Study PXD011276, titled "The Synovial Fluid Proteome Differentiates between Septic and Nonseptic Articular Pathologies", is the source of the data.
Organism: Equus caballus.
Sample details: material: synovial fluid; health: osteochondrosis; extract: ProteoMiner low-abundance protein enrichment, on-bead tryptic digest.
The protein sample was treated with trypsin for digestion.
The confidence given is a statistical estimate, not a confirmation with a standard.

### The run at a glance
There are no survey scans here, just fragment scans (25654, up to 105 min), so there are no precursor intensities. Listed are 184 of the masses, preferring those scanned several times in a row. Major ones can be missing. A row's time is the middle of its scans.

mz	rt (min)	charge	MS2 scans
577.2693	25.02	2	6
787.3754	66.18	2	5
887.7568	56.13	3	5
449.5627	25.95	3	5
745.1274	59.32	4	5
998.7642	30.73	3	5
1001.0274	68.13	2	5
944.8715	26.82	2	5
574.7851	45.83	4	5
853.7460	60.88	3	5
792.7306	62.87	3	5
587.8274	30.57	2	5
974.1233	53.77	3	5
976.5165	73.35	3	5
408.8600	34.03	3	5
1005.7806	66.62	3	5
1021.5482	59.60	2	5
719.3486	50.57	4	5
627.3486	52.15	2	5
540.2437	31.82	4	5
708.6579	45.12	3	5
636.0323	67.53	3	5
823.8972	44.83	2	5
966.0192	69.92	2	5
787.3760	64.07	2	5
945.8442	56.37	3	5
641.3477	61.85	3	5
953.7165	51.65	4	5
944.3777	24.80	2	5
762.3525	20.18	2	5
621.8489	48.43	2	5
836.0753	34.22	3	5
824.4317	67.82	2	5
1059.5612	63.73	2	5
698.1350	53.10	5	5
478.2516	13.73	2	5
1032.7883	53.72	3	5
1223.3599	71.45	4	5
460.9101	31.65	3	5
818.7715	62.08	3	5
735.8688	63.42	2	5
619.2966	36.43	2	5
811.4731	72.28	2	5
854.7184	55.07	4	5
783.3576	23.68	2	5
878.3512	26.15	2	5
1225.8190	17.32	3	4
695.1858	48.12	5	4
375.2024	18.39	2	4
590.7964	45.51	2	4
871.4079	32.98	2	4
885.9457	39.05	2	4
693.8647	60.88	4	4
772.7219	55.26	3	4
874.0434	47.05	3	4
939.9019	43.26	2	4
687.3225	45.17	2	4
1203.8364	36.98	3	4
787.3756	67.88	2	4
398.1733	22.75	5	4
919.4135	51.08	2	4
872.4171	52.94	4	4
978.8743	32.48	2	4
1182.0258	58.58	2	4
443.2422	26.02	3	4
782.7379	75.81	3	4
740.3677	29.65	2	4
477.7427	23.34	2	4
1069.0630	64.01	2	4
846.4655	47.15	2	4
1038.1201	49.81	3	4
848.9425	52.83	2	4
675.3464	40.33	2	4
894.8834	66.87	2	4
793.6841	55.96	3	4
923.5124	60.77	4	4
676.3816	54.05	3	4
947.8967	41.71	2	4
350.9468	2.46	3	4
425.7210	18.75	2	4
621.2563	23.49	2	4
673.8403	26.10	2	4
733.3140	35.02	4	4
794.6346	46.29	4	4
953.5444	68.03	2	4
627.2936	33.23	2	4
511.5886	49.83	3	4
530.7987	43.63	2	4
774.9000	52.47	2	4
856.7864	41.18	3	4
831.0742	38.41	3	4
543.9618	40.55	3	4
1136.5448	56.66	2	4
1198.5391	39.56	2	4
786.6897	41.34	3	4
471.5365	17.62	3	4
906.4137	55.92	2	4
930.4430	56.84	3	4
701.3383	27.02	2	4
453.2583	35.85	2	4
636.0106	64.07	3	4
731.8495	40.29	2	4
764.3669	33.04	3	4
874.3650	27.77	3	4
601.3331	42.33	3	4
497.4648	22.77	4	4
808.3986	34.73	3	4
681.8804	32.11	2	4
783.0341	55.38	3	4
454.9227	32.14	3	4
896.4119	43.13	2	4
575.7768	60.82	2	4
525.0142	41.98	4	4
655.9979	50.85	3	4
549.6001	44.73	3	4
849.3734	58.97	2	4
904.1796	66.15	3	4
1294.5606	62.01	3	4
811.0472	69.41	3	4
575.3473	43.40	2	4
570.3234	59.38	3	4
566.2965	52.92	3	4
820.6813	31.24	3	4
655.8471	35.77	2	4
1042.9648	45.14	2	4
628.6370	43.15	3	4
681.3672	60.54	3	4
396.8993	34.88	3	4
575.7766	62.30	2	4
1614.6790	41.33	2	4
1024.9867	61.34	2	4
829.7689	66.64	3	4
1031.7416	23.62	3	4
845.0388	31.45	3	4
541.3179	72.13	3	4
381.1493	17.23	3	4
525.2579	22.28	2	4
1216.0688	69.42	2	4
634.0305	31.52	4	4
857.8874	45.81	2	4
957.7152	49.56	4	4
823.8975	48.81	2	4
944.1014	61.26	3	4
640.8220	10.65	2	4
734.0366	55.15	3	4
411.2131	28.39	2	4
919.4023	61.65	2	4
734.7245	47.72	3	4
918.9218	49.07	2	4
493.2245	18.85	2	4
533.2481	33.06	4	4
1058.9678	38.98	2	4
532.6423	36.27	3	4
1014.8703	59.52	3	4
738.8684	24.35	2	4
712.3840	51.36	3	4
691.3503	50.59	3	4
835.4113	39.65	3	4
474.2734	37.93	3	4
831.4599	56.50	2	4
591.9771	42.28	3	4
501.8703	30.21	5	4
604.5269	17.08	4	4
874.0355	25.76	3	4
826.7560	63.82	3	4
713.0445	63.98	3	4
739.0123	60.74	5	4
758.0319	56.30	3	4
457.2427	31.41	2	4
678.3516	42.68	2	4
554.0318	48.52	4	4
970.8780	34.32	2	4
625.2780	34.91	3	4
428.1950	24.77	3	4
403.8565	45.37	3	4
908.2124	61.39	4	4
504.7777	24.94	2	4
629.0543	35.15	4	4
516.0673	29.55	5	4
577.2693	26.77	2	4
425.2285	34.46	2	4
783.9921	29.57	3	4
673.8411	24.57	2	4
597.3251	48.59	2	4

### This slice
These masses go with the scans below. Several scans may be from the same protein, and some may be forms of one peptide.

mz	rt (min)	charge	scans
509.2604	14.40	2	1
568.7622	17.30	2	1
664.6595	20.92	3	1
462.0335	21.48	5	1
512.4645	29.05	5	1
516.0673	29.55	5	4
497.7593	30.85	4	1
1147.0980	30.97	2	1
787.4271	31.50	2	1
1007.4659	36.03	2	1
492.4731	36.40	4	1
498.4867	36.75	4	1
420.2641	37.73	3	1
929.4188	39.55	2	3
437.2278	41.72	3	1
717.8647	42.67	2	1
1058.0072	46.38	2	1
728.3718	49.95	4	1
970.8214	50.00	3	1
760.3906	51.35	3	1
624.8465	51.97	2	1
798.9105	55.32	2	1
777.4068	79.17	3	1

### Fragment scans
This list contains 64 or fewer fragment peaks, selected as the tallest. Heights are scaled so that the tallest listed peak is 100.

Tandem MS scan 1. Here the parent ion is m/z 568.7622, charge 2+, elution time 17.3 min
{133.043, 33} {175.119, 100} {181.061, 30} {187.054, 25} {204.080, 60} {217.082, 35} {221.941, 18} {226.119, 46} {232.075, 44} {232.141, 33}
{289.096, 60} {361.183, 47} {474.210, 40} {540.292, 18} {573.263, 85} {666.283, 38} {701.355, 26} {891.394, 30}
Ion assignments:
133.043  a1
175.119  y1
204.080  a2
232.075  b2
232.141  y2
289.096  b3
361.183  y3
573.263  y5
701.355  y6
Top candidate: C(+57.02)AGFKPDEGR
Confidence: near certain, 99%

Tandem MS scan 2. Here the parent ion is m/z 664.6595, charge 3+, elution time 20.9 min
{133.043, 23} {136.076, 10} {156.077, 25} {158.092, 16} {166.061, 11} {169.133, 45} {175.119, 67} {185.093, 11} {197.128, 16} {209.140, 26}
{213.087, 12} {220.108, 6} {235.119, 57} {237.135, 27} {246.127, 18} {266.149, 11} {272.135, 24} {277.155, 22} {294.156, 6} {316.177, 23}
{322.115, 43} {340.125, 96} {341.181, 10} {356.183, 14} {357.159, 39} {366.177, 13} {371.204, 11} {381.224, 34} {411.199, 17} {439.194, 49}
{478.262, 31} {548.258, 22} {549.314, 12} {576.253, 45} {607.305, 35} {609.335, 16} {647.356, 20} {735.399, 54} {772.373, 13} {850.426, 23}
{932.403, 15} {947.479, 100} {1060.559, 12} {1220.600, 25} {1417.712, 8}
Ion assignments:
133.043  imm. C(cam)
158.092  y1-NH3
169.133  internal PV-CO
175.119  y1
185.093  internal PD-CO
197.128  internal PV
209.140  internal HV-CO
213.087  internal PD
235.119  internal HP
237.135  internal HV
322.115  b3-H2O
340.125  b3
341.181  internal PDK
357.159  internal PVC(+57.02)
411.199  a4
439.194  b4
478.262  y4
548.258  a5
576.253  b5
607.305  y5
735.399  y6
772.373  b7
850.426  y7
932.403  b8
947.479  y8
1060.559  y9
1220.600  y10
Top candidate: SDHVHPVC(+57.02)LPDKETTTR
Confidence: near certain, 99%

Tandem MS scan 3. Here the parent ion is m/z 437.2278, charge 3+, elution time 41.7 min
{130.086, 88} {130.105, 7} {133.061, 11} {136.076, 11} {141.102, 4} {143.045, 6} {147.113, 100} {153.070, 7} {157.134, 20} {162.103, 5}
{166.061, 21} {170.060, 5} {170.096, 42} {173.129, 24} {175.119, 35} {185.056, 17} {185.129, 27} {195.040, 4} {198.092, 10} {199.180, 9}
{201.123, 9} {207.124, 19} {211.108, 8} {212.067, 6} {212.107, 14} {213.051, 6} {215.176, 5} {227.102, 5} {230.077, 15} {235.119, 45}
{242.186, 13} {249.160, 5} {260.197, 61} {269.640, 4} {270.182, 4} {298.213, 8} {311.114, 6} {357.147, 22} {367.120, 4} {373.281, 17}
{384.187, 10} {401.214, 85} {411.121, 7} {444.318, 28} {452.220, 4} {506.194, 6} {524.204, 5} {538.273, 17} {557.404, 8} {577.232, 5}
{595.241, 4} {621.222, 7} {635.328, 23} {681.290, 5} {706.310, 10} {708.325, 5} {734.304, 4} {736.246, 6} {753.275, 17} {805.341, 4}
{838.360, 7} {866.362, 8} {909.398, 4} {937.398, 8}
Ion assignments:
130.086  y1-NH3
147.113  y1
212.067  b2-H2O
213.051  b2-NH3
230.077  b2
242.186  y2-H2O
260.197  y2
298.213  internal IAL
311.114  b5-NH3²⁺
367.120  internal NLD(+23.96)
373.281  y3
411.121  internal D(+23.96)RD
444.318  y4
524.204  internal LD(+23.96)RD
557.404  y5
621.222  b5-NH3
736.246  b6-NH3
753.275  b6
838.360  a7
866.362  b7
909.398  a8
937.398  b8
Top candidate: DNLDRDIALLK, carrying an aluminium ion in place of three protons (+23.958 Da) at an undetermined site
Confidence: very likely, 90%

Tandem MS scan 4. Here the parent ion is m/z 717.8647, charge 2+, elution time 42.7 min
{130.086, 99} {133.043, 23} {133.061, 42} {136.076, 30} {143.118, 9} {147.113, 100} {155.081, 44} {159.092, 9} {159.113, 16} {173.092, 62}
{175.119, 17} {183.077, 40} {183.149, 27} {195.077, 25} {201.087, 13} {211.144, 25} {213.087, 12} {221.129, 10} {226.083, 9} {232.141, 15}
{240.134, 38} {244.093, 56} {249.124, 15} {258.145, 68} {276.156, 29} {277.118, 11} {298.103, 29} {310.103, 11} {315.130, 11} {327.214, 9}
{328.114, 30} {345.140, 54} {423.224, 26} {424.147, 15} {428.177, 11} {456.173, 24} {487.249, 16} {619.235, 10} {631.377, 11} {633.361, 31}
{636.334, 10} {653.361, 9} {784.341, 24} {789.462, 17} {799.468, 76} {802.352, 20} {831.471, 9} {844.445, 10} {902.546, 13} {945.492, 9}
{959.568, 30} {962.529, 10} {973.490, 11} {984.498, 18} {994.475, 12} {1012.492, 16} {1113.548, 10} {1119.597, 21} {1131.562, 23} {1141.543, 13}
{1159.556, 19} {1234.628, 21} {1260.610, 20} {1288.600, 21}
Ion assignments:
130.086  y1-NH3
133.043  imm. C(cam)
147.113  y1
173.092  a2
183.077  b2-H2O
183.149  internal PL-CO
201.087  b2
211.144  internal PL
249.124  internal FE-CO
258.145  y2-H2O
276.156  y2
277.118  internal FE
298.103  b3-H2O
327.214  internal GLR
423.224  y3
633.361  y5
784.341  b7-H2O
789.462  y6
802.352  b7
902.546  y7
959.568  y8
984.498  a9
994.475  b9-H2O
1012.492  b9
1119.597  y9
1131.562  a10
1141.543  b10-H2O
1159.556  b10
1234.628  y10
1260.610  a11
1288.600  b11
Top candidate: EADC(+57.02)GLRPLFEK
Confidence: very likely, 90%

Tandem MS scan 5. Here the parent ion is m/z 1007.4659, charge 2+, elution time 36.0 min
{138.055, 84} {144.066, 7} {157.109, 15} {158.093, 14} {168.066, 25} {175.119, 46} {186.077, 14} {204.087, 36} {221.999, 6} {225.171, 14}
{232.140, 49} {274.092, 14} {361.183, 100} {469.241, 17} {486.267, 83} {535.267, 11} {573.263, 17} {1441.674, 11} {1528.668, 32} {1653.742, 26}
Relative to scan 1, the neutral mass is about 877.41 Da heavier. Shared peaks include that scan's y1, y2, y3 and y5.
Ion assignments:
157.109  y1-H2O
158.093  y1-NH3
175.119  y1
232.140  y2
361.183  y3
469.241  b4-NH3
486.267  b4
573.263  y5
1441.674  b12
1528.668  y13
1653.742  b14
Top candidate: RITDNMFC(+57.02)AGFKPDEGR
Confidence: very likely, 90%

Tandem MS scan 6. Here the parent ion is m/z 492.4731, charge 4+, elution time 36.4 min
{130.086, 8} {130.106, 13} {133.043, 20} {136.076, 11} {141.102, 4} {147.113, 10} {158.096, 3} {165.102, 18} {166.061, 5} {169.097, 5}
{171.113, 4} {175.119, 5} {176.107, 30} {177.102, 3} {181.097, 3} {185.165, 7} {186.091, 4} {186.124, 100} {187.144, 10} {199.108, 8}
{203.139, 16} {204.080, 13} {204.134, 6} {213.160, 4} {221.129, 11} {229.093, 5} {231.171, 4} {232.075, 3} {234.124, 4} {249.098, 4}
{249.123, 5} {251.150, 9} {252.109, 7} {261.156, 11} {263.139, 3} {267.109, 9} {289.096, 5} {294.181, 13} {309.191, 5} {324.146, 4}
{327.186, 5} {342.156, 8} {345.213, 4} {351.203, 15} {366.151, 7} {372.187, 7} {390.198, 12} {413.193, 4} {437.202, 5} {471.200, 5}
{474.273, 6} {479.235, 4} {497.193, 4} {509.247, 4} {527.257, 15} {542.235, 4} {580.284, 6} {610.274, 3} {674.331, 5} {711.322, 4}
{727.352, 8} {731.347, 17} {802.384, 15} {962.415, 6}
Ion assignments:
130.086  y1-NH3
133.043  imm. C(cam)
147.113  y1
186.124  y2-H2O
204.134  y2
221.129  a2
249.123  b2
261.156  y3
289.096  internal C(+57.02)AG
342.156  internal GFH
366.151  internal HNN
372.187  y4-H2O
390.198  y4
413.193  internal AGFH
471.200  internal GFHE
479.235  internal IHNN
497.193  internal HNNM
509.247  y5-H2O
527.257  y5
674.331  y6
727.352  b6
731.347  y7
802.384  y8
962.415  y9
Top candidate: FTIHNNMFC(+57.02)AGFHEGGK
Confidence: near certain, 99%

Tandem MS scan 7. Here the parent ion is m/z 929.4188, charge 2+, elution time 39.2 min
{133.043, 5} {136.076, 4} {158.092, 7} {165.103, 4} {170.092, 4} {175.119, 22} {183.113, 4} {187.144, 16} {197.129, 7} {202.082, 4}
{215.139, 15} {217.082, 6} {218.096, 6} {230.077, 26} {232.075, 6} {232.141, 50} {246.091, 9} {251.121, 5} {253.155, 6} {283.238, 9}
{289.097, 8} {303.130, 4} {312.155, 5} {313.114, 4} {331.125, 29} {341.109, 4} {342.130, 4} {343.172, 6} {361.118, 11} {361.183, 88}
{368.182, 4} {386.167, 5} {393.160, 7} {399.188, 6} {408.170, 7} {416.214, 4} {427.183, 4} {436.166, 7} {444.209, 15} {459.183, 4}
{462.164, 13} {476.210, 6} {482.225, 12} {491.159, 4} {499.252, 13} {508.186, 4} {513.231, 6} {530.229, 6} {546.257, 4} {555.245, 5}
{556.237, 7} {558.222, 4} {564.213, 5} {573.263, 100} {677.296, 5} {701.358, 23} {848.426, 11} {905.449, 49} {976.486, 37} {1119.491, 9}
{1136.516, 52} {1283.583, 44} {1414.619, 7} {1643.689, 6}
Compared with scan 5, the neutral mass is about 156.09 Da lighter. The peaks in common include scan 5's y1, y2, y3 and y5.
Ion assignments:
133.043  imm. C(cam)
158.092  y1-NH3
175.119  y1
187.144  a2
197.129  b2-H2O
202.082  internal DN-CO
215.139  b2
217.082  internal TD
218.096  internal NM-CO
230.077  internal DN
232.075  internal C(+57.02)A
232.141  y2
246.091  internal NM
289.097  internal C(+57.02)AG
312.155  b3-H2O
313.114  internal TDN-H2O
331.125  internal TDN
342.130  internal PDE
343.172  y3-H2O
361.118  internal DNM
361.183  y3
393.160  internal NMF
416.214  a4
427.183  b4-NH3
436.166  internal FC(+57.02)AG
444.209  b4
459.183  y4-NH3
462.164  internal TDNM
476.210  y4
508.186  internal DNMF
556.237  y5-NH3
558.222  b5-NH3
573.263  y5
701.358  y6
848.426  y7
905.449  y8
976.486  y9
1119.491  y10-NH3
1136.516  y10
1283.583  y11
1414.619  y12
1643.689  y14
Top candidate: ITDNMFC(+57.02)AGFKPDEGR
Confidence: near certain, 99%

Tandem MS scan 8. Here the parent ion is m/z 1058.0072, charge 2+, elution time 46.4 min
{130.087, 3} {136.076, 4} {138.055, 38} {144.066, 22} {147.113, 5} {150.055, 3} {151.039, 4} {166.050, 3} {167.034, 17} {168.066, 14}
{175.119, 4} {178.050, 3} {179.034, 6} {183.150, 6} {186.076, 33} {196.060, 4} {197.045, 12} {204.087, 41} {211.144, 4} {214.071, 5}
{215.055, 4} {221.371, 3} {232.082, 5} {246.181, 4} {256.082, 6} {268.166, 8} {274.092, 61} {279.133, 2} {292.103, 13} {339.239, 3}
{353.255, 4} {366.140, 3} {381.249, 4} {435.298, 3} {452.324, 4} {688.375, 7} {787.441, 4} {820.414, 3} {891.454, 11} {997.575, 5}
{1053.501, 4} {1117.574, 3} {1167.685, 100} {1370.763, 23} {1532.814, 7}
Ion assignments:
138.055  HexNAc fragment
144.066  HexNAc fragment
168.066  HexNAc-2H2O
175.119  y1
183.150  internal PL-CO
186.076  HexNAc-H2O
204.087  HexNAc
211.144  internal PL
268.166  b3
274.092  NeuAc-H2O
292.103  NeuAc
353.255  a4
366.140  HexHexNAc
381.249  b4
688.375  y7
787.441  y8
997.575  y10
1167.685  Y0
1370.763  Y1
Top candidate: LGPLVAQAAT(+947.32)AR
Confidence: very likely, 90%

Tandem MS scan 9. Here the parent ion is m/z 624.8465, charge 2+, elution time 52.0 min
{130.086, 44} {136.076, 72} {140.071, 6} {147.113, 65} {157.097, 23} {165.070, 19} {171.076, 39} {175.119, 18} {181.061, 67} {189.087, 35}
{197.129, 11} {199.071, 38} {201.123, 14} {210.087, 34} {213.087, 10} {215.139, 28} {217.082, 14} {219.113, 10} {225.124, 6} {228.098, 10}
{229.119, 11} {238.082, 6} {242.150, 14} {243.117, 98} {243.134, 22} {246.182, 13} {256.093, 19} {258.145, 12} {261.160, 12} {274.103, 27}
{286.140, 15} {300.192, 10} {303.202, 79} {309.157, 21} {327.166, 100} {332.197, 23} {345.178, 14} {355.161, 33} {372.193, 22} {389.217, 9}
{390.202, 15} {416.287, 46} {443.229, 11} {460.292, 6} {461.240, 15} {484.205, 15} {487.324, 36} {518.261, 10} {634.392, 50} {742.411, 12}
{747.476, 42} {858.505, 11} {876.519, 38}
Ion assignments:
130.086  y1-NH3
147.113  y1
157.097  internal GV
189.087  a2
199.071  b2-H2O
201.123  internal VE-CO
215.139  internal EL-CO
217.082  b2
219.113  internal FA
225.124  internal EL-H2O
229.119  internal VE
242.150  internal AIG
243.134  internal EL
246.182  y2
256.093  b3-H2O
261.160  internal LF
274.103  b3
286.140  internal GVE
303.202  y3
332.197  internal LFA
355.161  b4-H2O
372.193  internal ELF-H2O
389.217  internal FAIG
390.202  internal ELF
416.287  y4
461.240  internal ELFA
484.205  b5-H2O
487.324  y5
634.392  y6
747.476  y7
858.505  y8-H2O
876.519  y8
Top candidate: ESGVELFAIGVK
Confidence: near certain, 99%

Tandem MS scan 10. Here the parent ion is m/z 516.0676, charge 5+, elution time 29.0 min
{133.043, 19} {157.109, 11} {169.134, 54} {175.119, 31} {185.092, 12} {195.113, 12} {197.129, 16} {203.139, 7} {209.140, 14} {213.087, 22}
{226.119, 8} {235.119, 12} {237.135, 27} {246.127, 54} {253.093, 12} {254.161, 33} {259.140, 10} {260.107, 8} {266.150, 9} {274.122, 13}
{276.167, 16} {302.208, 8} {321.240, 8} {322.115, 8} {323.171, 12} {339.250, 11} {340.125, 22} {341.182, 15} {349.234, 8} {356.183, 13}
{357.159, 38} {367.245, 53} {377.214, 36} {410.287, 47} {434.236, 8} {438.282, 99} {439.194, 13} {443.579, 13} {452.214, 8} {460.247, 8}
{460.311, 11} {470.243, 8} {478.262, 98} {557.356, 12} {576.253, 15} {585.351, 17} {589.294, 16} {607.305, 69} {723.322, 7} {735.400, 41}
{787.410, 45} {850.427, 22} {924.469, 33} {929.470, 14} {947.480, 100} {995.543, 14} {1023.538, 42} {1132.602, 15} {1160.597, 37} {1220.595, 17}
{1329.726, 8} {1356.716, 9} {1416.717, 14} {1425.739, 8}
Compared with scan 2, the neutral mass is about 584.34 Da heavier. The peaks in common include that scan's y1, y4, y5, y6, y7, y8 and y10. Shifted by that mass: that scan's b3 to 924.469 (b8 here), b4 to 1023.538 (b9 here), b5 to 1160.597 (b10 here), b7 to 1356.716 (b12 here).
Ion assignments:
133.043  imm. C(cam)
157.109  y1-H2O
169.134  internal PV-CO
175.119  y1
185.092  internal PD-CO
197.129  internal PV
213.087  internal PD
235.119  internal HP
237.135  b2-NH3
246.127  internal C(+57.02)L-CO
253.093  internal DH
254.161  b2
259.140  y2-NH3
260.107  internal VC(+57.02)
274.122  internal C(+57.02)L
276.167  y2
322.115  internal SDH-H2O
339.250  a3
340.125  internal SDH
341.182  internal PDK
349.234  b3-H2O
357.159  internal PVC(+57.02)
367.245  b3
377.214  y3
410.287  a4
438.282  b4
439.194  internal SDHV
460.247  y4-H2O
470.243  internal PVC(+57.02)L
478.262  y4
557.356  a5
585.351  b5
589.294  y5-H2O
607.305  y5
735.400  y6
787.410  b7
850.427  y7
924.469  b8
929.470  y8-H2O
947.480  y8
995.543  a9
1023.538  b9
1132.602  a10
1160.597  b10
1220.595  y10
1356.716  b12
1416.717  y12
Top candidate: RPIAFSDHVHPVC(+57.02)LPDKETTTR
Confidence: near certain, 99%

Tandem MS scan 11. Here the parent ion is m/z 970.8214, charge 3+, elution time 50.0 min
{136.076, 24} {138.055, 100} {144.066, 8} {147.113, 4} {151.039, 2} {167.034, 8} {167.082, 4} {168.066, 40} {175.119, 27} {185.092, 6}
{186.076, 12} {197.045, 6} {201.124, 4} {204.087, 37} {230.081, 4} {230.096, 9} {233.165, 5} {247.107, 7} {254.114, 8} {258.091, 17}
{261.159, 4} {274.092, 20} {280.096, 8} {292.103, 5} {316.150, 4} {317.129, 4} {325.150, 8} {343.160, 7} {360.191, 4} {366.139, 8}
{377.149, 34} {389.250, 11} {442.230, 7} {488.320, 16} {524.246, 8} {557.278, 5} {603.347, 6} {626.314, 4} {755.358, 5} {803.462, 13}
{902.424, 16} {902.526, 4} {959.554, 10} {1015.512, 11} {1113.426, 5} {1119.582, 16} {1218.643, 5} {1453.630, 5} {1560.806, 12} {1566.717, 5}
Ion assignments:
136.076  imm. Y
147.113  y1
316.150  internal SLD
317.129  internal VC(+57.02)G
343.160  internal APSS
389.250  y4
442.230  internal PSSAV
488.320  y5
603.347  y6
626.314  b6
755.358  b7
803.462  y8
902.424  b8
902.526  y9
959.554  y10
1015.512  b9
1119.582  y11
1218.643  y12
1560.806  y16
Top candidate: GPDKDIEFIYTAPSSAVC(+57.02)GVSLDVGGKK
Confidence: near certain, 99%

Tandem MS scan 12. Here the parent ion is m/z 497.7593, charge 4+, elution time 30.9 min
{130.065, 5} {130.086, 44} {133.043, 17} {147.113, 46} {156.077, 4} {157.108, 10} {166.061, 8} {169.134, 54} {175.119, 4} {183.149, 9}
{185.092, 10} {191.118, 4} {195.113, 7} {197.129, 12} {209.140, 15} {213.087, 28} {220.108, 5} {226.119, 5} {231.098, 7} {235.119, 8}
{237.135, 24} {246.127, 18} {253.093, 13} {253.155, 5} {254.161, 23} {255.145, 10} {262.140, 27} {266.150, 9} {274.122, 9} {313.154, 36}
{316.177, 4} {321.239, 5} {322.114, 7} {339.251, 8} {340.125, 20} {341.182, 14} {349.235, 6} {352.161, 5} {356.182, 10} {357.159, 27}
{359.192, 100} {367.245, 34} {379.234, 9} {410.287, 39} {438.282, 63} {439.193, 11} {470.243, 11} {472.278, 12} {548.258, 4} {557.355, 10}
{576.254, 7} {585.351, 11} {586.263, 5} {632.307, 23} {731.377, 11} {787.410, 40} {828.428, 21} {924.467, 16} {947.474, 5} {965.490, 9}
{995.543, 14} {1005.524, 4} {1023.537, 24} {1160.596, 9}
Against scan 10, this peptide measures about 588.29 Da lighter. Recurring here: that scan's b2, b3, b4, b5, b7, b8, b9 and b10. Shifted by that mass: that scan's y6 to 147.113 (y1 here), y7 to 262.140 (y2 here), y8 to 359.192 (y3 here), y10 to 632.307 (y5 here), y12 to 828.428 (y7 here).
Ion assignments:
130.086  y1-NH3
133.043  imm. C(cam)
147.113  y1
169.134  internal PV-CO
175.119  b3-H2O²⁺
185.092  internal PD-CO
197.129  internal PV
213.087  internal PD
235.119  internal HP
237.135  b2-NH3
246.127  internal C(+57.02)L-CO
253.093  internal DH
254.161  b2
262.140  y2
274.122  internal C(+57.02)L
322.114  internal SDH-H2O
339.251  a3
340.125  internal SDH
341.182  y3-H2O
349.235  b3-H2O
352.161  internal DHV
357.159  internal PVC(+57.02)
359.192  y3
367.245  b3
410.287  a4
438.282  b4
439.193  internal SDHV
470.243  internal PVC(+57.02)L
472.278  y4
557.355  a5
585.351  b5
632.307  y5
731.377  y6
787.410  b7
828.428  y7
924.467  b8
947.474  y8-H2O
965.490  y8
995.543  a9
1005.524  b9-H2O
1023.537  b9
1160.596  b10
Top candidate: RPIAFSDHVHPVC(+57.02)LPDK
Confidence: near certain, 99%

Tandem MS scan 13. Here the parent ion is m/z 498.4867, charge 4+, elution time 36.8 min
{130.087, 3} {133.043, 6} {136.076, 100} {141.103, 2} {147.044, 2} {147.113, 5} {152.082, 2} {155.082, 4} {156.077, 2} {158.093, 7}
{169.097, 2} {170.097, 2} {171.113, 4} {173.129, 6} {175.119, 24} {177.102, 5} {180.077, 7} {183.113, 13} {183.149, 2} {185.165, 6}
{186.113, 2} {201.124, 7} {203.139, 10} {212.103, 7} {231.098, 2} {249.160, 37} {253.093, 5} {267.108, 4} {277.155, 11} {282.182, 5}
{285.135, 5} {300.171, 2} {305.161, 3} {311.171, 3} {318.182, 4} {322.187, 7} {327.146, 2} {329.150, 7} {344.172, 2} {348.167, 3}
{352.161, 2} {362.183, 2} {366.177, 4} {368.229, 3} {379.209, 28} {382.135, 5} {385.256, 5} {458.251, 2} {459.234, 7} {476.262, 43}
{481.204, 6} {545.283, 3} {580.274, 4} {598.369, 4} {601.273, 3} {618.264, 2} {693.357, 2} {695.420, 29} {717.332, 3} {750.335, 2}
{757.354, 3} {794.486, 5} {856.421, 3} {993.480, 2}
Ion assignments:
133.043  imm. C(cam)
136.076  imm. Y
155.082  internal PG
158.093  y1-NH3
175.119  y1
212.103  internal NP
249.160  a2
253.093  internal DH
267.108  internal HE
277.155  b2
285.135  internal HF
305.161  y2-NH3
322.187  y2
348.167  internal HEV-H2O
352.161  internal VDH
362.183  y3-NH3
366.177  internal HEV
379.209  y3
382.135  internal DHE
458.251  y4-H2O
459.234  y4-NH3
476.262  y4
481.204  internal VDHE
750.335  y6
757.354  b6
856.421  b7
993.480  b8
Top candidate: YLVDHEVHFTC(+57.02)NPGFR
Confidence: near certain, 99%
Likely interfering peptide: VTVPNVPIR (2+), giving b2 201.124, y3 385.256, y5 598.369, y6 695.420, y7 794.486

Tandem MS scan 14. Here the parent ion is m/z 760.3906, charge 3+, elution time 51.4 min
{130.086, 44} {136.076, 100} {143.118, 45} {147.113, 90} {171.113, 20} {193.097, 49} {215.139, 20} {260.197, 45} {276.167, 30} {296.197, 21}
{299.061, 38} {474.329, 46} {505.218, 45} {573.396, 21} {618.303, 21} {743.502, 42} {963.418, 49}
Ion assignments:
130.086  y1-NH3
136.076  imm. Y
143.118  internal GI-CO
147.113  y1
171.113  internal GI
193.097  a2
215.139  internal TL
260.197  y2
474.329  y4
505.218  b4
573.396  y5
618.303  b5
743.502  y7
963.418  b8
Top candidate: GYFHIETDTQTNEGIVTLIK
Confidence: very likely, 90%

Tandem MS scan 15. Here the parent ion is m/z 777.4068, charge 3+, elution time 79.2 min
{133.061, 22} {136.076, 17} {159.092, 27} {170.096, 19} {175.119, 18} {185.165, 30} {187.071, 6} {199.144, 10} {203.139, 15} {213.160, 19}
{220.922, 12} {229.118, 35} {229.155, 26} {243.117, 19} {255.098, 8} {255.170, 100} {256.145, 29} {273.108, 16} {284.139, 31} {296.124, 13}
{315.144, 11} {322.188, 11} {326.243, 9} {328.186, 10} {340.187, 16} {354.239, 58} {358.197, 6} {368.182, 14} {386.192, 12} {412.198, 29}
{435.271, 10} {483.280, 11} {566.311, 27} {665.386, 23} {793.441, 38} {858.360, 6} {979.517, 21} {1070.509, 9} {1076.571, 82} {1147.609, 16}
Ion assignments:
159.092  imm. W
175.119  y1
185.165  a2
213.160  b2
322.188  y2
412.198  internal PWQ
435.271  y3
566.311  y4
665.386  y5
793.441  y6
979.517  y7
1070.509  b10
1076.571  y8
1147.609  y9
Top candidate: IVEGWDAELGLAPWQVMIFR
Confidence: near certain, 99%

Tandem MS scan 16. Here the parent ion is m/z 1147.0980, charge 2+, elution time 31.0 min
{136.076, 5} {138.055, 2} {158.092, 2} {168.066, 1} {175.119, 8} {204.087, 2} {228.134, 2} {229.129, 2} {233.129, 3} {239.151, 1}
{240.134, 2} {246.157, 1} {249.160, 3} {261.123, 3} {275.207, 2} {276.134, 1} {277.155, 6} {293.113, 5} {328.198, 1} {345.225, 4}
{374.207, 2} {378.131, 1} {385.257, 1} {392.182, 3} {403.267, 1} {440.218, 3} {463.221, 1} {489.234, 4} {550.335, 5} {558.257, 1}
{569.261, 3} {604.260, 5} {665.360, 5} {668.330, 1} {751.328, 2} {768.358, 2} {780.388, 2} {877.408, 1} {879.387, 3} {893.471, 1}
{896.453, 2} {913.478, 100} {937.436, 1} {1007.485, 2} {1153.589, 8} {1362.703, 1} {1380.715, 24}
Ion assignments: none
Top candidate: no reliable match

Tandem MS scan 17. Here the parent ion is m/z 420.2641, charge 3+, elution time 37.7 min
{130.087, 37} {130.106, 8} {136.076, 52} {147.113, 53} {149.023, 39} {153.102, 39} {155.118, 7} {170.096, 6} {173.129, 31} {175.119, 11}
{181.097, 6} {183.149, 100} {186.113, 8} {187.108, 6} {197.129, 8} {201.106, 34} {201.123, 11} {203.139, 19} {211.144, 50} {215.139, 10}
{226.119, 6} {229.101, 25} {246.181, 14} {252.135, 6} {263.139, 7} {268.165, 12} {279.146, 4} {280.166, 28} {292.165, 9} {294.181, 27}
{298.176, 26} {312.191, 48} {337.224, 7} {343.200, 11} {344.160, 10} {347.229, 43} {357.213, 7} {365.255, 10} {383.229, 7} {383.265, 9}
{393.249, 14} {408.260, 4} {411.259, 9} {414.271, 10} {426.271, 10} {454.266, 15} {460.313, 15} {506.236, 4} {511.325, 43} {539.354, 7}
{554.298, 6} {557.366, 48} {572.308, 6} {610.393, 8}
Ion assignments:
130.087  y1-NH3
136.076  imm. Y
147.113  y1
246.181  y2
280.166  internal PIS-H2O
292.165  b2
294.181  internal PIT-H2O
298.176  internal PIS
312.191  internal PIT
343.200  b6-NH3²⁺
347.229  y3
411.259  internal PISI
426.271  internal KPIS
460.313  y4
539.354  y5-H2O
557.366  y5
572.308  b5-NH3
Top candidate: YKPISIPITVK
Confidence: near certain, 99%

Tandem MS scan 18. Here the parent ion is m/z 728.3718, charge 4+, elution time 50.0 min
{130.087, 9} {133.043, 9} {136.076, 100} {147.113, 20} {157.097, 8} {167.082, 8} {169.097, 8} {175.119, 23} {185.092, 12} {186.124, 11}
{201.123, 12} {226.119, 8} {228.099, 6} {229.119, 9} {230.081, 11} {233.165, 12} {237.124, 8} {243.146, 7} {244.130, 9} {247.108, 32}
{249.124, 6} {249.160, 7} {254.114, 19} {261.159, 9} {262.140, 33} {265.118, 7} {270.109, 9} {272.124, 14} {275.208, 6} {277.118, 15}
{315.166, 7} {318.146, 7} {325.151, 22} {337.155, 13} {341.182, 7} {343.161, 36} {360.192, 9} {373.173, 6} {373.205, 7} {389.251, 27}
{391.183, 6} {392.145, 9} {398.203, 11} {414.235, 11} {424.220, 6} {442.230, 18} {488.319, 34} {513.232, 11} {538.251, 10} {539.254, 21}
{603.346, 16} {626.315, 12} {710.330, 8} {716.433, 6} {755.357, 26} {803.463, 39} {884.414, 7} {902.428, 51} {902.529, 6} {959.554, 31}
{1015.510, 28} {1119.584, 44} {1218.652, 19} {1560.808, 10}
The same neutral mass as scan 11, at another charge and at about the same time. Recurring here: scan 11's y5, y6, y8, y9, y10, y11, y12 and y16.
Ion assignments:
130.087  y1-NH3
133.043  imm. C(cam)
136.076  imm. Y
147.113  y1
157.097  internal GV
167.082  internal PS-H2O
169.097  internal AP
185.092  internal PS
186.124  internal GK
201.123  internal SL
229.119  internal DI
233.165  internal FI-CO
237.124  internal YT-CO
243.146  internal GGK
244.130  internal DK
247.108  internal YT-H2O
249.124  internal EF-CO
254.114  internal PSS-H2O
261.159  internal FI
265.118  internal YT
270.109  b3
272.124  internal PSS
275.208  y2
277.118  internal EF
341.182  internal PDK
343.161  internal APSS
389.251  y4
398.203  b4
424.220  internal FIY
442.230  internal PSSAV
488.319  y5
513.232  b5
603.346  y6
626.315  b6
716.433  y7
755.357  b7
803.463  y8
884.414  b8-H2O
902.428  b8
902.529  y9
959.554  y10
1015.510  b9
1119.584  y11
1218.652  y12
1560.808  y16
Top candidate: GPDKDIEFIYTAPSSAVC(+57.02)GVSLDVGGKK
Confidence: near certain, 99%

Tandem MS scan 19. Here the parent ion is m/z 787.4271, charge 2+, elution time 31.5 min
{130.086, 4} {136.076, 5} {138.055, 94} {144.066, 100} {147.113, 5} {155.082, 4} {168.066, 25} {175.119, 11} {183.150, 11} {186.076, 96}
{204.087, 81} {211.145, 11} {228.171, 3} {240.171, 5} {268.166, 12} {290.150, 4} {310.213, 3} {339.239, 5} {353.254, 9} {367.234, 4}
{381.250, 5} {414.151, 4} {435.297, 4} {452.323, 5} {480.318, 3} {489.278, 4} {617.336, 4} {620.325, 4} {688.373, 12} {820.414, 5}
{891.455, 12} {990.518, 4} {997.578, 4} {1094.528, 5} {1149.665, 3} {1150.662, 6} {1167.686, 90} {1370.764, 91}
Ion assignments:
138.055  HexNAc fragment
144.066  HexNAc fragment
155.082  internal GP
168.066  HexNAc-2H2O
175.119  y1
183.150  internal PL-CO
186.076  HexNAc-H2O
204.087  HexNAc
211.145  internal PL
240.171  a3
268.166  b3
310.213  internal PLV
353.254  a4
367.234  internal GPLV
381.250  b4
452.323  a5
480.318  b5
489.278  y5
617.336  y6
688.373  y7
997.578  y10
1167.686  Y0
1370.764  Y1
Top candidate: LGPLVAQAAT(+406.16)AR
Confidence: very likely, 90%

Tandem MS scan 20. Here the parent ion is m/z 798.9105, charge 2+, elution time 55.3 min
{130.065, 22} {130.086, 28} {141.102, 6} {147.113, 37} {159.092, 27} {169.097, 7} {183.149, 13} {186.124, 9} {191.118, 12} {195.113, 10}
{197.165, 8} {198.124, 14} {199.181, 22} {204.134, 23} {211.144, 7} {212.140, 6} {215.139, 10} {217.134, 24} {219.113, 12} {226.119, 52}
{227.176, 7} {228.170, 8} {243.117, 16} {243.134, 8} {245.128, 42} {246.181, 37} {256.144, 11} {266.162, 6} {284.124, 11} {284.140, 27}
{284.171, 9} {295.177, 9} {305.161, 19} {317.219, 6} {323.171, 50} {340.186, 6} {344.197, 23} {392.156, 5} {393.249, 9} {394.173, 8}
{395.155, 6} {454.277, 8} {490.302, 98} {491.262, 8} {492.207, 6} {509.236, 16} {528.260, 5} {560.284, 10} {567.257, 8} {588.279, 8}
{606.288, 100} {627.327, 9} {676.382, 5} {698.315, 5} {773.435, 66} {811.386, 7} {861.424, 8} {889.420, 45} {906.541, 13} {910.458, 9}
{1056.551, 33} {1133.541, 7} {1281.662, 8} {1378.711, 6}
Ion assignments:
130.086  y1-NH3
147.113  y1
159.092  imm. W
191.118  a2
219.113  b2
228.170  y2-H2O
246.181  y2
284.124  internal PAD
323.171  internal PPQ
344.197  internal PFV
393.249  y3
490.302  y4
491.262  internal PPQPA
509.236  internal PQPAD
528.260  internal PWPF
567.257  internal PADPW
606.288  internal PPQPAD
627.327  internal PWPFV
676.382  y5
773.435  y6
1056.551  y9
1281.662  y11
1378.711  y12
Top candidate: FAPPQPADPWPFVK
Confidence: very likely, 90%

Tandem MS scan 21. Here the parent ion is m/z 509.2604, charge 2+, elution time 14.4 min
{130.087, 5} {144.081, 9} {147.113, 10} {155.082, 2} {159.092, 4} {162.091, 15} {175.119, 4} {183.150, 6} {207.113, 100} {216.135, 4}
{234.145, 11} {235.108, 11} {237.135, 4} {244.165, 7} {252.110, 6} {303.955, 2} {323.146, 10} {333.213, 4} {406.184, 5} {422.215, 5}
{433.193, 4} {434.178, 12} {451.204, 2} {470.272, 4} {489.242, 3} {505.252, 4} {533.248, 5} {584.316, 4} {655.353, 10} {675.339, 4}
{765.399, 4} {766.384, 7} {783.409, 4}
Ion assignments:
130.087  y1-NH3
147.113  y1
207.113  a2
216.135  y2-H2O
234.145  y2
235.108  b2
237.135  internal HV
252.110  internal NH
323.146  internal ANH
333.213  y3
422.215  internal ANHV
451.204  internal QANH
470.272  y4
584.316  y5
655.353  y6
765.399  y7-H2O
766.384  y7-NH3
783.409  y7
Top candidate: SFQANHVSK
Confidence: near certain, 99%

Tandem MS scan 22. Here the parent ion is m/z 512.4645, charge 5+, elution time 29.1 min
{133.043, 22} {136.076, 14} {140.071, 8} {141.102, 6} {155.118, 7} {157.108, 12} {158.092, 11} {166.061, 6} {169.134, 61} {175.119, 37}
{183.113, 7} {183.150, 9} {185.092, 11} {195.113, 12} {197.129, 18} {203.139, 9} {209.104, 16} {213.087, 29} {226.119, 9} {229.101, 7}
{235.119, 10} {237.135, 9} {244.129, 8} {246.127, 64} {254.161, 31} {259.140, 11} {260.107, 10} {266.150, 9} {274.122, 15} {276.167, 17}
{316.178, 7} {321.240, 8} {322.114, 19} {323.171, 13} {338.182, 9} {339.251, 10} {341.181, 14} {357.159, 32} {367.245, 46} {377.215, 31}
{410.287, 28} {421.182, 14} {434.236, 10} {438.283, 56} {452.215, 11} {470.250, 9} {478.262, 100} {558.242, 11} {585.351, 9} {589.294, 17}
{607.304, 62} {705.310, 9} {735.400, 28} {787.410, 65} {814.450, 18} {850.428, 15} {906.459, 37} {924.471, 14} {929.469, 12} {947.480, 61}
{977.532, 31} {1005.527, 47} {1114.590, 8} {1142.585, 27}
Ion assignments: none
Top candidate: no reliable match

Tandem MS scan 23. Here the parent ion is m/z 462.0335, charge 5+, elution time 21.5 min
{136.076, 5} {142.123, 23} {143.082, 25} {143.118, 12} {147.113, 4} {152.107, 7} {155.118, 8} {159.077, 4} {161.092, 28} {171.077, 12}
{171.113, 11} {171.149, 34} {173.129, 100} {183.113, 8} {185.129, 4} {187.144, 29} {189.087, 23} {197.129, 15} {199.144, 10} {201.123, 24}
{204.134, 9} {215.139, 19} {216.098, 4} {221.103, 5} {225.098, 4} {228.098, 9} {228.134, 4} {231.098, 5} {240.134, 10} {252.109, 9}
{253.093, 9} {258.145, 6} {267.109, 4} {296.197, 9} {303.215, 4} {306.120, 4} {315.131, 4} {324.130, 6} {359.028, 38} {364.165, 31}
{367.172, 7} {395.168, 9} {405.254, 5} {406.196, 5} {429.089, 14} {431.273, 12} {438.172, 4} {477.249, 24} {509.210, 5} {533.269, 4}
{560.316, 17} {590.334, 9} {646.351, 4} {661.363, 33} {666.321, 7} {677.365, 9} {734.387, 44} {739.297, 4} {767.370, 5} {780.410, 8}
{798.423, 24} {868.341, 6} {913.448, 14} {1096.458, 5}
Ion assignments:
187.144  a2
197.129  b2-H2O
215.139  b2
228.134  internal VAG
296.197  b3-H2O
303.215  y2
306.120  internal GEH-H2O
324.130  internal GEH
395.168  internal AGEH
431.273  y3
438.172  internal GEHN
560.316  y4
661.363  y5
780.410  y6-H2O
798.423  y6
913.448  y7
Top candidate: ITVVAGEHNTEEIDHTEQKR
Confidence: very likely, 90%
Likely interfering peptide: STGSIIC(+57.02)GK (2+), giving y1 147.113, b2 189.087, y2 204.134, y3 364.165, y4 477.249, y5 590.334, y6 677.365, y7 734.387

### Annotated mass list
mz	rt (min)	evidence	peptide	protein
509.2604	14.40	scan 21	SFQANHVSK	FBLN7
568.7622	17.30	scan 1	C(+57.02)AGFKPDEGR	Prothrombin (F7BFJ1)
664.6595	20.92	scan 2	SDHVHPVC(+57.02)LPDKETTTR	Prothrombin (F7BFJ1)
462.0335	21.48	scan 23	ITVVAGEHNTEEIDHTEQKR	Coagulation factor IX (F6RFT9)
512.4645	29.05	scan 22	unassigned	-
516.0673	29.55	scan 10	RPIAFSDHVHPVC(+57.02)LPDKETTTR	Prothrombin (F7BFJ1)
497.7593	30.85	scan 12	RPIAFSDHVHPVC(+57.02)LPDK	Prothrombin (F7BFJ1)
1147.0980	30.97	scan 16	unassigned	-
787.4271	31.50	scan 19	LGPLVAQAAT(+406.16)AR	APOE
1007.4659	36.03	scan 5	RITDNMFC(+57.02)AGFKPDEGR	Prothrombin (F7BFJ1)
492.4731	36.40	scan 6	FTIHNNMFC(+57.02)AGFHEGGK	Coagulation factor IX (F6RFT9)
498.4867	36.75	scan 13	YLVDHEVHFTC(+57.02)NPGFR	FBLN7
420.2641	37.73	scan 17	YKPISIPITVK	DSG2
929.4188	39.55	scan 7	ITDNMFC(+57.02)AGFKPDEGR	Prothrombin (F7BFJ1)
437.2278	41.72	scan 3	DNLDRDIALLK with an aluminium ion in place of three protons (+23.958 Da); the site is not settled	Prothrombin (F7BFJ1)
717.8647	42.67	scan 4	EADC(+57.02)GLRPLFEK	Prothrombin (F7BFJ1)
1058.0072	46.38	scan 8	LGPLVAQAAT(+947.32)AR	APOE
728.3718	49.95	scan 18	GPDKDIEFIYTAPSSAVC(+57.02)GVSLDVGGKK	TIMP2
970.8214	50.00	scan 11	GPDKDIEFIYTAPSSAVC(+57.02)GVSLDVGGKK	TIMP2
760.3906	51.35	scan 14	GYFHIETDTQTNEGIVTLIK	DSG2
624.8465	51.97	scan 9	ESGVELFAIGVK	COL14A1
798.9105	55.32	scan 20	FAPPQPADPWPFVK	Carboxylic ester hydrolase (A0A9L0SFT5)
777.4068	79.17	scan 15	IVEGWDAELGLAPWQVMIFR	Prothrombin (F7BFJ1)

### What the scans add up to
- Scans 1, 2, 3, 4, 5, 7, 10, 12 and 15: 9 peptides of Prothrombin (F2, F7BFJ1). These scans cover residues 333-344, 364-383, 457-467, 470-491 and 543-559 of its 622 residues.
- Scans 6 and 23: 2 peptides of Coagulation factor IX (F9, F6RFT9). These scans cover residues 271-290 and 384-400 of its 457 residues.
- Scans 13 and 21: 2 peptides of Fibulin-7 (FBLN7, F6WD07). These scans cover residues 124-139 and 449-457 of its 467 residues.
- Scans 14 and 17: 2 peptides of Desmoglein 2 (DSG2, A0A3Q2ICB7). These scans cover residues 382-401 and 431-441 of its 1172 residues.